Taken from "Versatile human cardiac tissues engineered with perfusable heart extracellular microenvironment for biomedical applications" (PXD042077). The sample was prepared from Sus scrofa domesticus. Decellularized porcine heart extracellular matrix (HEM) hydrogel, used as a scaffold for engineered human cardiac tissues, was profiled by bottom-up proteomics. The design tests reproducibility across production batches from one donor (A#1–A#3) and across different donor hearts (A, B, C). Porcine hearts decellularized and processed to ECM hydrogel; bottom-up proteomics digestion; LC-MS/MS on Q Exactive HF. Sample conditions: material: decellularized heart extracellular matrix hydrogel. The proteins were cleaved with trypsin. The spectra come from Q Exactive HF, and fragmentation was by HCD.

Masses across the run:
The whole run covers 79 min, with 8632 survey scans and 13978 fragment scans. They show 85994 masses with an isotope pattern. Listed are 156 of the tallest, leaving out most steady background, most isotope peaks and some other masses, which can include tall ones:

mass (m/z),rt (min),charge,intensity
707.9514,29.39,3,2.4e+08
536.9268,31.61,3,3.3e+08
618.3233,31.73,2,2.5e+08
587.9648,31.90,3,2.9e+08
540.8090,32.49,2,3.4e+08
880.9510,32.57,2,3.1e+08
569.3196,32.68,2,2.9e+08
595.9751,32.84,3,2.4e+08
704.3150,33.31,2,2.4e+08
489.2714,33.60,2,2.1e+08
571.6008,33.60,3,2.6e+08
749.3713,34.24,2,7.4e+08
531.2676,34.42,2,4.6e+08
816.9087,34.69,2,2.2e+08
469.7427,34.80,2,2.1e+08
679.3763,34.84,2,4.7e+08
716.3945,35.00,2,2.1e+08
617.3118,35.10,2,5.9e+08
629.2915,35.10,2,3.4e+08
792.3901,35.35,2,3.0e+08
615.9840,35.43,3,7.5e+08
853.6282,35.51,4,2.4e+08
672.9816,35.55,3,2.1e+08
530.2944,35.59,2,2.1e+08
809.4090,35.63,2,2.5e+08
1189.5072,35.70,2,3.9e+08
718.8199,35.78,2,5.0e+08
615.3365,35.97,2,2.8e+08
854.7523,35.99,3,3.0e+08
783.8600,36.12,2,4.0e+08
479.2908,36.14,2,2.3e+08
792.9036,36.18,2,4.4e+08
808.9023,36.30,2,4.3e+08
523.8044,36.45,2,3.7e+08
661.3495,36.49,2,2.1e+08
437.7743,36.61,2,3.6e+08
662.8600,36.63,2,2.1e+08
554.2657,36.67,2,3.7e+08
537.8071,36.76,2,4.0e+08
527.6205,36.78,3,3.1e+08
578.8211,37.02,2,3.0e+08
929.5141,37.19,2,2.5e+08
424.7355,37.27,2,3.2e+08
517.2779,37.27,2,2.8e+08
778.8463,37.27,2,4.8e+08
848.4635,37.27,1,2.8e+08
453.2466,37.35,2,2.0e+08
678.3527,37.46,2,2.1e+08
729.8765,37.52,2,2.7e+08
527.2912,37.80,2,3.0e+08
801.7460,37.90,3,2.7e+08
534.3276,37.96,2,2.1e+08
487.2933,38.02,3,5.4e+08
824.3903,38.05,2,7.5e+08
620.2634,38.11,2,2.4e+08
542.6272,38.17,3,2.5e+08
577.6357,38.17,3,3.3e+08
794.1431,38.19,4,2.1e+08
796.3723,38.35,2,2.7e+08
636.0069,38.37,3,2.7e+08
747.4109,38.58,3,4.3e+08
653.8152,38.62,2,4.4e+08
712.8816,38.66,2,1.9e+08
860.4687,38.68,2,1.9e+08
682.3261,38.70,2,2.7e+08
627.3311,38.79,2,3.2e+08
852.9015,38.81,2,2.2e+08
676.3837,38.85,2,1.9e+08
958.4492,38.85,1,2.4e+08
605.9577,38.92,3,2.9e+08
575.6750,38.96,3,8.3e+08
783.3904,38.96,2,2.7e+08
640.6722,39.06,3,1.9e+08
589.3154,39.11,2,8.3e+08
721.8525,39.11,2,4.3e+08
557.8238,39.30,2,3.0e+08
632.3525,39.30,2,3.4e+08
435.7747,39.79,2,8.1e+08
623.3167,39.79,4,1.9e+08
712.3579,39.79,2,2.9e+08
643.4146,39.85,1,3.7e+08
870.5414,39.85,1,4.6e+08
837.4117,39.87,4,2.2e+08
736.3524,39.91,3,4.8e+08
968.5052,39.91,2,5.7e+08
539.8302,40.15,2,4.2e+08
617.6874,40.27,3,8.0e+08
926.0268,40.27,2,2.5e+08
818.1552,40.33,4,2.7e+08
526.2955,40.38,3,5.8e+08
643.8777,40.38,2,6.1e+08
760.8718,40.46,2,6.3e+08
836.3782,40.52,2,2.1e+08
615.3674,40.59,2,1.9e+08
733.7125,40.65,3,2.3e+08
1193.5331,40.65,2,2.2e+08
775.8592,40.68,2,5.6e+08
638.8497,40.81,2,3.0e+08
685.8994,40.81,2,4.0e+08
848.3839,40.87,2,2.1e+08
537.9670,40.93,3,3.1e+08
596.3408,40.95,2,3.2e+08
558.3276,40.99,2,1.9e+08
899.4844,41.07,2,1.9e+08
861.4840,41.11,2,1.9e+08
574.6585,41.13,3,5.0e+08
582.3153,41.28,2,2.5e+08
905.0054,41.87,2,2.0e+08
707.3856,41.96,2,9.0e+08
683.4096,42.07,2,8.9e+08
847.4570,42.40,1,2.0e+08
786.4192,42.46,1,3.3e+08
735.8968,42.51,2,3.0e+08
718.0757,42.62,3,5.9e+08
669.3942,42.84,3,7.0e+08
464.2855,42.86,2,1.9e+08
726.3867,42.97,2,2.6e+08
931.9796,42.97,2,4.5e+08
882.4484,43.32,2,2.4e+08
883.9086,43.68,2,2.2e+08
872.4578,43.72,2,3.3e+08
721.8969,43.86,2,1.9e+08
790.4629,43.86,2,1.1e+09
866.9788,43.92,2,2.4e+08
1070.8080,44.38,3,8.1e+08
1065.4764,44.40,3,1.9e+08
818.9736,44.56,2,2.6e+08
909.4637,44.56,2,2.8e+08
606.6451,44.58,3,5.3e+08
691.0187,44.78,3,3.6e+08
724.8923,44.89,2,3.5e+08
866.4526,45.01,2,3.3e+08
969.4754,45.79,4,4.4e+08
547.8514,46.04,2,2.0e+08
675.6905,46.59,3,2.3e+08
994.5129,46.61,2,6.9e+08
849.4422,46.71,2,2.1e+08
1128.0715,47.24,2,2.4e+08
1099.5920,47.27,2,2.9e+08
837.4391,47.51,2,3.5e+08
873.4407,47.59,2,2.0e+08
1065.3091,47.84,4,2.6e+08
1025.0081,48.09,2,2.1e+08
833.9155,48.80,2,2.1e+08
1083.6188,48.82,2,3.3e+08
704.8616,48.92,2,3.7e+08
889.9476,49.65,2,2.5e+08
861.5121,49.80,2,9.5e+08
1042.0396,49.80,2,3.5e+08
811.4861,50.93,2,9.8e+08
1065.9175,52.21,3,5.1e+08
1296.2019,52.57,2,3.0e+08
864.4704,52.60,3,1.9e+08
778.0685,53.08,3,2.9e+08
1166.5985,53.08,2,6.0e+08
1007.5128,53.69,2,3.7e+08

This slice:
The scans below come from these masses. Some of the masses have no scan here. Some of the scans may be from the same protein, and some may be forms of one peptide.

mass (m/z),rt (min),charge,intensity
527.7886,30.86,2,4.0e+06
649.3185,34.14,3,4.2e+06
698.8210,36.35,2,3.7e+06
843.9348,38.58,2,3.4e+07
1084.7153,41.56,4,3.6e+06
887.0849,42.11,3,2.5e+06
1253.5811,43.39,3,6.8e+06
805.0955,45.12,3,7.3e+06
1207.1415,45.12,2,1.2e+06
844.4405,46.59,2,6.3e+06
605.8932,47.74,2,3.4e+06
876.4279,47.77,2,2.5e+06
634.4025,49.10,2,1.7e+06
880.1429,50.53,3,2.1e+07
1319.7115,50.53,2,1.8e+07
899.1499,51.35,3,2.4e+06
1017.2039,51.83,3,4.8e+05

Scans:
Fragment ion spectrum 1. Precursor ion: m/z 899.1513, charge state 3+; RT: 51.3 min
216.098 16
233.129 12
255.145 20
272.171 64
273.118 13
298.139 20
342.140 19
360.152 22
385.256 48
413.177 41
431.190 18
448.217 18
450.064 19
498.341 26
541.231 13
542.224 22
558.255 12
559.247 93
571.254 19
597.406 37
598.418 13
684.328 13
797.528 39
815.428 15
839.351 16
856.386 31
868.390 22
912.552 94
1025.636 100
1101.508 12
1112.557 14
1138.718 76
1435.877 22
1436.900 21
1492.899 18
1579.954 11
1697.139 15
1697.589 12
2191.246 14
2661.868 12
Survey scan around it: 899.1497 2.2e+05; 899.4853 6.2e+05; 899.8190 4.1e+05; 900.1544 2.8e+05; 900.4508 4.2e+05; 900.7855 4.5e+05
Peak labels:
m/z 272.171: y2
m/z 385.256: y3
m/z 498.341: y4
m/z 597.406: y5
m/z 797.528: y7
m/z 912.552: y8
m/z 1025.636: y9
m/z 1138.718: y10
m/z 1435.877: y13
m/z 1492.899: y14
m/z 1579.954: y15
m/z 216.098: b2
m/z 273.118: b3
m/z 360.152: b4
m/z 431.190: b5
m/z 559.247: b6
m/z 856.386: b9
m/z 255.145: y2-NH3
m/z 342.140: b4-H2O
m/z 413.177: b5-H2O
m/z 541.231: b6-H2O
m/z 542.224: b6-NH3
m/z 839.351: b9-NH3
m/z 298.139: PEA internal
m/z 558.255: PEAPY internal
Call: (+57.02)-TGGSAQPEAPYSGPSLLIDSLVLLPR 70%
Protein: Laminin subunit beta 2 (A0A8D1VWC1), if the peptide is right

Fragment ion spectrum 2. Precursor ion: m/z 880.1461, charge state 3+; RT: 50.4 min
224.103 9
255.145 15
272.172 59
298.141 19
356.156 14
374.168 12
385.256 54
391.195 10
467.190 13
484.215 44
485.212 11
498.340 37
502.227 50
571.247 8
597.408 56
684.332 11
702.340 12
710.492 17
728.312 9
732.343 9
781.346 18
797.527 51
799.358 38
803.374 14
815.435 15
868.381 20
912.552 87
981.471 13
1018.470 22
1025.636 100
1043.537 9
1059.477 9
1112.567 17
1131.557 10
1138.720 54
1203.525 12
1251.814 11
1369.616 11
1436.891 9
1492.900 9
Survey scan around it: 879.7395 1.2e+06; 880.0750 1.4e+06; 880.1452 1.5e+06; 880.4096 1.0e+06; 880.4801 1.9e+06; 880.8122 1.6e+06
Peak labels:
m/z 272.172: y2
m/z 385.256: y3
m/z 498.340: y4
m/z 597.408: y5
m/z 710.492: y6
m/z 797.527: y7
m/z 912.552: y8
m/z 1025.636: y9
m/z 1138.720: y10
m/z 1251.814: y11
m/z 1492.900: y14
m/z 374.168: b5
m/z 502.227: b6
m/z 799.358: b9
m/z 1059.477: b11
m/z 1203.525: b13
m/z 255.145: y2-NH3
m/z 356.156: b5-H2O
m/z 484.215: b6-H2O
m/z 781.346: b9-H2O
m/z 298.141: PEA internal
Call: TGGSAQPEAPYSGPSLLIDSLVLLPR 99%
Protein: Laminin subunit beta 2 (A0A8D1VWC1)
Further peaks fit a co-eluting peptide: ELVDEEADEAYELLSQAENWQR/3 at m/z 879.74, with y5 732.343, y6 803.374, y8 1018.470, y9 1131.557

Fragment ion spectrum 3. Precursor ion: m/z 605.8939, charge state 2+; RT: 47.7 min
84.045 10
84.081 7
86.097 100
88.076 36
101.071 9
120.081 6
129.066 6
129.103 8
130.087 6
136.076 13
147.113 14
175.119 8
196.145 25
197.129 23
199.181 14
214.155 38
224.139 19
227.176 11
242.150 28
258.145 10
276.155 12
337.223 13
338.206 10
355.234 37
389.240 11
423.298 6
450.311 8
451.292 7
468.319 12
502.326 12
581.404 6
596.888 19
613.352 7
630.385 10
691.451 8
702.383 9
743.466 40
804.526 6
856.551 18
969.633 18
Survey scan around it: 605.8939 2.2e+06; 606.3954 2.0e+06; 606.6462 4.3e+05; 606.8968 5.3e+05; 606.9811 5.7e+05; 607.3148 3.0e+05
Peak labels:
m/z 147.113: y1
m/z 276.155: y2
m/z 389.240: y3
m/z 502.326: y4
m/z 630.385: y5
m/z 743.466: y6
m/z 856.551: y7
m/z 969.633: y8
m/z 242.150: b2
m/z 355.234: b3
m/z 468.319: b4
m/z 581.404: b5
m/z 129.103: y1-H2O
m/z 130.087: y1-NH3
m/z 258.145: y2-H2O
m/z 613.352: y5-NH3
m/z 224.139: b2-H2O
m/z 337.223: b3-H2O
m/z 338.206: b3-NH3
m/z 450.311: b4-H2O
m/z 451.292: b4-NH3
m/z 691.451: b6-H2O
m/z 101.071: a1
m/z 214.155: a2
m/z 596.888: p-H2O^2
m/z 199.181: LL-CO internal
m/z 227.176: LL internal
m/z 84.045: E-H2O immonium
m/z 84.081: K-NH3 immonium
m/z 86.097: L/I immonium
Call: QLLILQLLEK 99%
Protein: Myocardial zonula adherens protein (A0A8D1GXS3)

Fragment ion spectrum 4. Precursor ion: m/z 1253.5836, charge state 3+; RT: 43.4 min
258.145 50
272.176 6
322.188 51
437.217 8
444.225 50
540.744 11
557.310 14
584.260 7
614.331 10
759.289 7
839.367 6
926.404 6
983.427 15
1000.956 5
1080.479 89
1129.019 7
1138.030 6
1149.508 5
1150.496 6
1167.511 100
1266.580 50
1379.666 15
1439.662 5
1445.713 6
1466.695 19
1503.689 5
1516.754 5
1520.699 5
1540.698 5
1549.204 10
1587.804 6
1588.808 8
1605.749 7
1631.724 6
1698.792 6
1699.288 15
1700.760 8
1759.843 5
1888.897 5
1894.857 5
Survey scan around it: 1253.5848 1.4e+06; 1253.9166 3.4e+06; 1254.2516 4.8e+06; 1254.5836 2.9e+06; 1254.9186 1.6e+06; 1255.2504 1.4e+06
Peak labels: no assignments
Call: unknown

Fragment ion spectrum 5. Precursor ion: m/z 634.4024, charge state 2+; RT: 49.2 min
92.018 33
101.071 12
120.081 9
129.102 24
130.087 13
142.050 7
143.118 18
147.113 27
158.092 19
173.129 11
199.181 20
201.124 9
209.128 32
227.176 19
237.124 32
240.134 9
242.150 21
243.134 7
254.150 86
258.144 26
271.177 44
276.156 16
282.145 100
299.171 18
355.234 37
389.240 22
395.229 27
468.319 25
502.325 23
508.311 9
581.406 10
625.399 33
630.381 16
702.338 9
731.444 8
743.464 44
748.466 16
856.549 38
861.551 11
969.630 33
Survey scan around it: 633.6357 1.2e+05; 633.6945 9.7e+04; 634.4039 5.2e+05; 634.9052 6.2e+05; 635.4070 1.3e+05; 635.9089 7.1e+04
Peak labels: no assignments
Call: unknown

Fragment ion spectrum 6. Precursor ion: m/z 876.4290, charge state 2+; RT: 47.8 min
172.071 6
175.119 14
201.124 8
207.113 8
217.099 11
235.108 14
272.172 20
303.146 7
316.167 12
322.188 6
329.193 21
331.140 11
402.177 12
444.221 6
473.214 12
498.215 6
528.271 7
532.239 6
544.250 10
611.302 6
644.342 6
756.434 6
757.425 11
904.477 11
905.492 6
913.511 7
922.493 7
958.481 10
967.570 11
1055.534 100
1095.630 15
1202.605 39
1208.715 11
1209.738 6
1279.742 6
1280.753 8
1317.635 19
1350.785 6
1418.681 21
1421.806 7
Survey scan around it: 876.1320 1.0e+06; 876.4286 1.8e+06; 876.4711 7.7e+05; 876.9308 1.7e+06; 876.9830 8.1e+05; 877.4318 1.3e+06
Peak labels:
m/z 175.119: y1
m/z 322.188: y2
m/z 958.481: y7
m/z 1055.534: y8
m/z 528.271: y8^2
m/z 1202.605: y9
m/z 1317.635: y10
m/z 1418.681: y11
m/z 235.108: b2
m/z 217.099: b2-H2O
m/z 316.167: b3-H2O
m/z 532.239: b5-H2O
m/z 207.113: a2
m/z 201.124: VT internal
Call: FSVTDFPSC(+57.02)YLLFR 99%
Protein: Sulfhydryl oxidase (A0A8D0YZU2)

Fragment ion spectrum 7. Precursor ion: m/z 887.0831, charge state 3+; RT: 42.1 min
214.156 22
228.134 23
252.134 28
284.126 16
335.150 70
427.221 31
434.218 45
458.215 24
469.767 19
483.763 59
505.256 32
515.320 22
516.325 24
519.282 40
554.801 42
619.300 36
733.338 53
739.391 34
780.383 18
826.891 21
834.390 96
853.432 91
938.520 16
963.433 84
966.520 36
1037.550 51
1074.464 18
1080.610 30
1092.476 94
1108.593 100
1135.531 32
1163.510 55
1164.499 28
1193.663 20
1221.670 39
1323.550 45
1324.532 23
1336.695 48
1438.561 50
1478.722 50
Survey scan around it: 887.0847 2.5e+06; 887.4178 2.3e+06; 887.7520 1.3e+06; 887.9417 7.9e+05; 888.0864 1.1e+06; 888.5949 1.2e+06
Peak labels:
m/z 335.150: y2
m/z 434.218: y3
m/z 505.256: y4
m/z 619.300: y5
m/z 733.338: y6
m/z 834.390: y7
m/z 963.433: y8
m/z 1092.476: y9
m/z 1163.510: y10
m/z 1323.550: y11
m/z 1438.561: y12
m/z 458.215: b3
m/z 739.391: b6
m/z 853.432: b7
m/z 427.221: b7^2
m/z 966.520: b8
m/z 483.763: b8^2
m/z 1037.550: b9
m/z 519.282: b9^2
m/z 1108.593: b10
m/z 554.801: b10^2
m/z 1221.670: b11
m/z 1336.695: b12
m/z 1074.464: y9-H2O
m/z 1478.722: b13-H2O
m/z 938.520: a8
m/z 228.134: LN internal
Call: DWRPALNLAALDC(+57.02)AEETNNAVC(+57.02)R 99%
Protein: Sulfhydryl oxidase (A0A8D0YZU2)

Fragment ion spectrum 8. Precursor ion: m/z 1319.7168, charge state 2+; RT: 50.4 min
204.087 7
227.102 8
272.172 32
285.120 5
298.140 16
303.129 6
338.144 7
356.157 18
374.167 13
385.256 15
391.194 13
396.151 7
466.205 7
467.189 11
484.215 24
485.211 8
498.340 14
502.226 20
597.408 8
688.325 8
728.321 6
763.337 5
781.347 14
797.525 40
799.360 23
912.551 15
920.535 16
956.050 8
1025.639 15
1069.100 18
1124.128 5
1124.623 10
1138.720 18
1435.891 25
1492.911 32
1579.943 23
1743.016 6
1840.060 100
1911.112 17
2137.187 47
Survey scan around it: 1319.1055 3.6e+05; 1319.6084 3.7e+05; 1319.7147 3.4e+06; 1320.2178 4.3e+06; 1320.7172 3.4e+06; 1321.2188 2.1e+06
Same neutral mass as scan 2, at another charge and at about the same time. Shared peaks include that scan's y3, y4, y5, y7, y8, y9, y10 and y14.
Peak labels:
m/z 272.172: y2
m/z 385.256: y3
m/z 498.340: y4
m/z 597.408: y5
m/z 797.525: y7
m/z 912.551: y8
m/z 1025.639: y9
m/z 1138.720: y10
m/z 1435.891: y13
m/z 1492.911: y14
m/z 1579.943: y15
m/z 1743.016: y16
m/z 1840.060: y17
m/z 920.535: y17^2
m/z 1911.112: y18
m/z 956.050: y18^2
m/z 2137.187: y20
m/z 1069.100: y20^2
m/z 303.129: b4
m/z 374.167: b5
m/z 502.226: b6
m/z 728.321: b8
m/z 799.360: b9
m/z 1124.128: y21-H2O^2
m/z 1124.623: y21-NH3^2
m/z 285.120: b4-H2O
m/z 356.157: b5-H2O
m/z 484.215: b6-H2O
m/z 781.347: b9-H2O
m/z 227.102: PE internal
m/z 298.140: PEA internal
Call: TGGSAQPEAPYSGPSLLIDSLVLLPR 99%
Protein: Laminin subunit beta 2 (A0A8D1VWC1)

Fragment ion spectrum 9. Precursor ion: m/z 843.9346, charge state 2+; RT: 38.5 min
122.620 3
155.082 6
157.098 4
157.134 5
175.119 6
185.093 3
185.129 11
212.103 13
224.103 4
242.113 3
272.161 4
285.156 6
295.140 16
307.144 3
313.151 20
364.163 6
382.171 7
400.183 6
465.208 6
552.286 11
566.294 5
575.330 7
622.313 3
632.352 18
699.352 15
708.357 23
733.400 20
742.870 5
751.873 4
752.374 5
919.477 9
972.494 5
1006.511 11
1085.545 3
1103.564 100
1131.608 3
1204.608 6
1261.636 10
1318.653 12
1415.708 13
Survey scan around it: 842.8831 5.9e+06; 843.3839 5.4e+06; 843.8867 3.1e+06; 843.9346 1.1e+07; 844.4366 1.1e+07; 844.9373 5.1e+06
Peak labels:
m/z 175.119: y1
m/z 575.330: y5
m/z 632.352: y6
m/z 733.400: y7
m/z 919.477: y8
m/z 1006.511: y9
m/z 1103.564: y10
m/z 552.286: y10^2
m/z 1204.608: y11
m/z 1261.636: y12
m/z 1318.653: y13
m/z 1415.708: y14
m/z 708.357: y14^2
m/z 751.873: y15^2
m/z 185.129: b2
m/z 272.161: b3
m/z 1085.545: y10-H2O
m/z 622.313: y12-H2O^2
m/z 699.352: y14-H2O^2
m/z 742.870: y15-H2O^2
m/z 566.294: b7-H2O
m/z 157.134: a2
m/z 155.082: PG internal
m/z 157.098: SP-CO internal
m/z 185.093: SP internal
m/z 212.103: PGG internal
m/z 224.103: SPG-H2O internal
m/z 242.113: SPG internal
m/z 313.151: ASPG internal
m/z 752.374: y15^2 isotope
Call: LASPGGTPSWTGPGFVR 99%
Protein: Laminin subunit beta 2 (A0A8D1VWC1)

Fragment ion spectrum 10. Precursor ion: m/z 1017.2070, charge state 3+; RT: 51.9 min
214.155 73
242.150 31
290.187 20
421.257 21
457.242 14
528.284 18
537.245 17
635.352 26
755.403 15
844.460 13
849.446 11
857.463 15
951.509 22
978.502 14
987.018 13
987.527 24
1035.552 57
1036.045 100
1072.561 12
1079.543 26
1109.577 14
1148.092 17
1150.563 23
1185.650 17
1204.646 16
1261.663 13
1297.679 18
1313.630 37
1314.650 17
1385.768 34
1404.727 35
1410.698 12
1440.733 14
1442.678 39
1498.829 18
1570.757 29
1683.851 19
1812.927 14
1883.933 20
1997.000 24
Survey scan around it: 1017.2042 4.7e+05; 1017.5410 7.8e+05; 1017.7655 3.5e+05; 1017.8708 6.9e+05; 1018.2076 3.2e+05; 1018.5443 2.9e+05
Peak labels:
m/z 421.257: y3
m/z 635.352: y5
m/z 849.446: y7
m/z 978.502: y8
m/z 1079.543: y9
m/z 1150.563: y10
m/z 1313.630: y11
m/z 1442.678: y12
m/z 1570.757: y13
m/z 1683.851: y14
m/z 1812.927: y15
m/z 1883.933: y16
m/z 1997.000: y17
m/z 1148.092: y20^2
m/z 1204.646: y21^2
m/z 1261.663: y22^2
m/z 1404.727: y25^2
m/z 242.150: b2
m/z 457.242: b4
m/z 528.284: b5
m/z 755.403: b7
m/z 1035.552: b10-H2O
m/z 214.155: a2
Call: (+57.02)-LASQANIAQVLAELKEYATEVDVDFVR 35%
Protein: AP complex subunit beta (AP2B1, A0A8D1RIH7), if the peptide is right

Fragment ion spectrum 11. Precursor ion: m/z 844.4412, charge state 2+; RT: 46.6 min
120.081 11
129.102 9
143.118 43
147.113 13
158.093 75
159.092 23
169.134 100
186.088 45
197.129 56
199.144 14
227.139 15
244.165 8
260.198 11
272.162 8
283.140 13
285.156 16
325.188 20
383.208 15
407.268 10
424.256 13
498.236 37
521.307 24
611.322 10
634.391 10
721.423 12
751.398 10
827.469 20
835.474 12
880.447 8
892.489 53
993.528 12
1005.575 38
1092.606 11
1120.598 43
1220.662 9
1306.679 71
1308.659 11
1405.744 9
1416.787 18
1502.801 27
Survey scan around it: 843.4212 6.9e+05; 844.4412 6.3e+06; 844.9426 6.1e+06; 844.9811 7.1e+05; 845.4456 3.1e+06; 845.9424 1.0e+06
Peak labels:
m/z 147.113: y1
m/z 260.198: y2
m/z 407.268: y3
m/z 521.307: y4
m/z 634.391: y5
m/z 721.423: y6
m/z 835.474: y7
m/z 892.489: y8
m/z 1005.575: y9
m/z 1120.598: y10
m/z 1306.679: y11
m/z 1405.744: y12
m/z 1502.801: y13
m/z 186.088: b2
m/z 283.140: b3
m/z 129.102: y1-H2O
m/z 158.093: a2
m/z 169.134: PV-CO internal
m/z 197.129: PV internal
m/z 285.156: LGN internal
m/z 383.208: PVW internal
m/z 498.236: PVWD internal
m/z 611.322: PVWDL internal
m/z 120.081: F immonium
m/z 159.092: W immonium
Call: (+57.02)-GAPVWDLGNSLNFLK 35%
Protein: Sulfhydryl oxidase (A0A8D0YZU2), if the peptide is right

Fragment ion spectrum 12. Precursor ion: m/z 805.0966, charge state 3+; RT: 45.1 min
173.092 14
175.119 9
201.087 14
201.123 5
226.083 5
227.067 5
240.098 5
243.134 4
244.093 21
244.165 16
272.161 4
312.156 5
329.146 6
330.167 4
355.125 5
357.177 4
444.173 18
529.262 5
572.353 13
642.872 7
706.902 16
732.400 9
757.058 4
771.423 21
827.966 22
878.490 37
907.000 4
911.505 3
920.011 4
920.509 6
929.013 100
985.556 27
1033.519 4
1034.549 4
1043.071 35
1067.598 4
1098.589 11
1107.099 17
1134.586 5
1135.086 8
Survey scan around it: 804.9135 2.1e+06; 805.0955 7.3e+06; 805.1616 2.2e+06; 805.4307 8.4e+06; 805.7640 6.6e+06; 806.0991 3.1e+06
Peak labels:
m/z 175.119: y1
m/z 572.353: y5
m/z 642.872: y11^2
m/z 706.902: y12^2
m/z 771.423: y13^2
m/z 827.966: y14^2
m/z 878.490: y15^2
m/z 929.013: y16^2
m/z 985.556: y17^2
m/z 1043.071: y18^2
m/z 1107.099: y19^2
m/z 201.087: b2
m/z 329.146: b3
m/z 444.173: b4
m/z 1067.598: y9-NH3
m/z 920.011: y16-H2O^2
m/z 920.509: y16-NH3^2
m/z 1034.549: y18-NH3^2
m/z 1098.589: y19-NH3^2
m/z 173.092: a2
m/z 201.123: SI internal
m/z 243.134: LE internal
m/z 244.093: QD internal
m/z 312.156: DIT-H2O internal
m/z 330.167: DIT internal
m/z 357.177: QDI internal
Call: AEQDITTLEQSINRLEGQVLR 99%
Protein: Leucine-rich repeat flightless-interacting protein 2 (LRRFIP2, A0A8D0WKQ7)

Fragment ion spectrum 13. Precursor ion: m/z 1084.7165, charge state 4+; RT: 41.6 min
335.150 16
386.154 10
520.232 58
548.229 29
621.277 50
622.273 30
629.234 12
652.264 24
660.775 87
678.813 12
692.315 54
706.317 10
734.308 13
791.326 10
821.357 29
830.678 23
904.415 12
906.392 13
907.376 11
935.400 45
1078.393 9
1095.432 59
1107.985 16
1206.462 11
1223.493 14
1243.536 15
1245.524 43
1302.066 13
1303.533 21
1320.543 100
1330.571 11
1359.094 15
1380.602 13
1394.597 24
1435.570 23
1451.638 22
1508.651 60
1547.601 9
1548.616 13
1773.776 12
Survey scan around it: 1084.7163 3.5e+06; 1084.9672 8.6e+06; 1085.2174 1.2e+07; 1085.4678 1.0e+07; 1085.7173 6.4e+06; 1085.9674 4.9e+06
Peak labels:
m/z 335.150: y2
m/z 520.232: y4
m/z 621.277: y5
m/z 692.315: y6
m/z 821.357: y7
m/z 935.400: y8
m/z 1095.432: y9
m/z 1223.493: y10
m/z 1320.543: y11
m/z 660.775: y11^2
m/z 1435.570: y12
m/z 548.229: b5
m/z 734.308: b6
m/z 791.326: b7
m/z 904.415: b8
m/z 1243.536: b11
m/z 622.273: b11^2
m/z 678.813: b12^2
m/z 1107.985: b19^2
m/z 1245.524: b21^2
m/z 830.678: b21^3
m/z 1302.066: b22^2
m/z 1330.571: b23^2
m/z 906.392: b24^3
m/z 1394.597: b25^2
m/z 1508.651: b27^2
m/z 1206.462: y10-NH3
m/z 652.264: y11-NH3^2
m/z 706.317: a6
m/z 629.234: PQC(+57.02)NE internal
Call: C(+39.99)LPGHWGLSHDLLGC(+57.02)RPC(+57.02)DC(+57.02)DIGGALDPQC(+57.02)NEATGQC(+57.02)R 70%
Protein: Laminin subunit beta 2 (A0A8D1VWC1), if the peptide is right

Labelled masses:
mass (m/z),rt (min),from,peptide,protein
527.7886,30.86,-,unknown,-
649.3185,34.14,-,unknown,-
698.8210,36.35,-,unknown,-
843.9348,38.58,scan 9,LASPGGTPSWTGPGFVR,Laminin subunit beta 2 (A0A8D1VWC1)
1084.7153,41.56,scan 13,C(+39.99)LPGHWGLSHDLLGC(+57.02)RPC(+57.02)DC(+57.02)DIGGALDPQC(+57.02)NEATGQC(+57.02)R (uncertain),"Laminin subunit beta 2 (A0A8D1VWC1), if the peptide is right"
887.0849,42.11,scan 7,DWRPALNLAALDC(+57.02)AEETNNAVC(+57.02)R,Sulfhydryl oxidase (A0A8D0YZU2)
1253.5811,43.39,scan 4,unknown,-
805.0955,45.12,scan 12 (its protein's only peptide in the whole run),AEQDITTLEQSINRLEGQVLR,LRRFIP2 (rests on one peptide)
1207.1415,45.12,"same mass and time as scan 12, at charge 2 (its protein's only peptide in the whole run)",AEQDITTLEQSINRLEGQVLR,LRRFIP2 (rests on one peptide)
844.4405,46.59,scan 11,(+57.02)-GAPVWDLGNSLNFLK (only a guess),"Sulfhydryl oxidase (A0A8D0YZU2), if the peptide is right"
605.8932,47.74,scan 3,QLLILQLLEK,Myocardial zonula adherens protein (A0A8D1GXS3)
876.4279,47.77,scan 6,FSVTDFPSC(+57.02)YLLFR,Sulfhydryl oxidase (A0A8D0YZU2)
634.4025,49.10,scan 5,unknown,-
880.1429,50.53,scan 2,TGGSAQPEAPYSGPSLLIDSLVLLPR,Laminin subunit beta 2 (A0A8D1VWC1)
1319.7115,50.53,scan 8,TGGSAQPEAPYSGPSLLIDSLVLLPR,Laminin subunit beta 2 (A0A8D1VWC1)
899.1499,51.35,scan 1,(+57.02)-TGGSAQPEAPYSGPSLLIDSLVLLPR (uncertain),"Laminin subunit beta 2 (A0A8D1VWC1), if the peptide is right"
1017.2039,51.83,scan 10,(+57.02)-LASQANIAQVLAELKEYATEVDVDFVR (only a guess),"AP2B1, if the peptide is right"

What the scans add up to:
- Scans 2, 8 and 9: 2 peptides of Laminin subunit beta 2 (A0A8D1VWC1). These scans cover residues 668-684 and 781-806 of its 1881 residues. Scans 1 and 13 may belong here too.
- Scans 6 and 7: 2 peptides of Sulfhydryl oxidase (A0A8D0YZU2). These scans cover residues 221-243 and 361-374 of its 874 residues. Scan 11 may belong here too.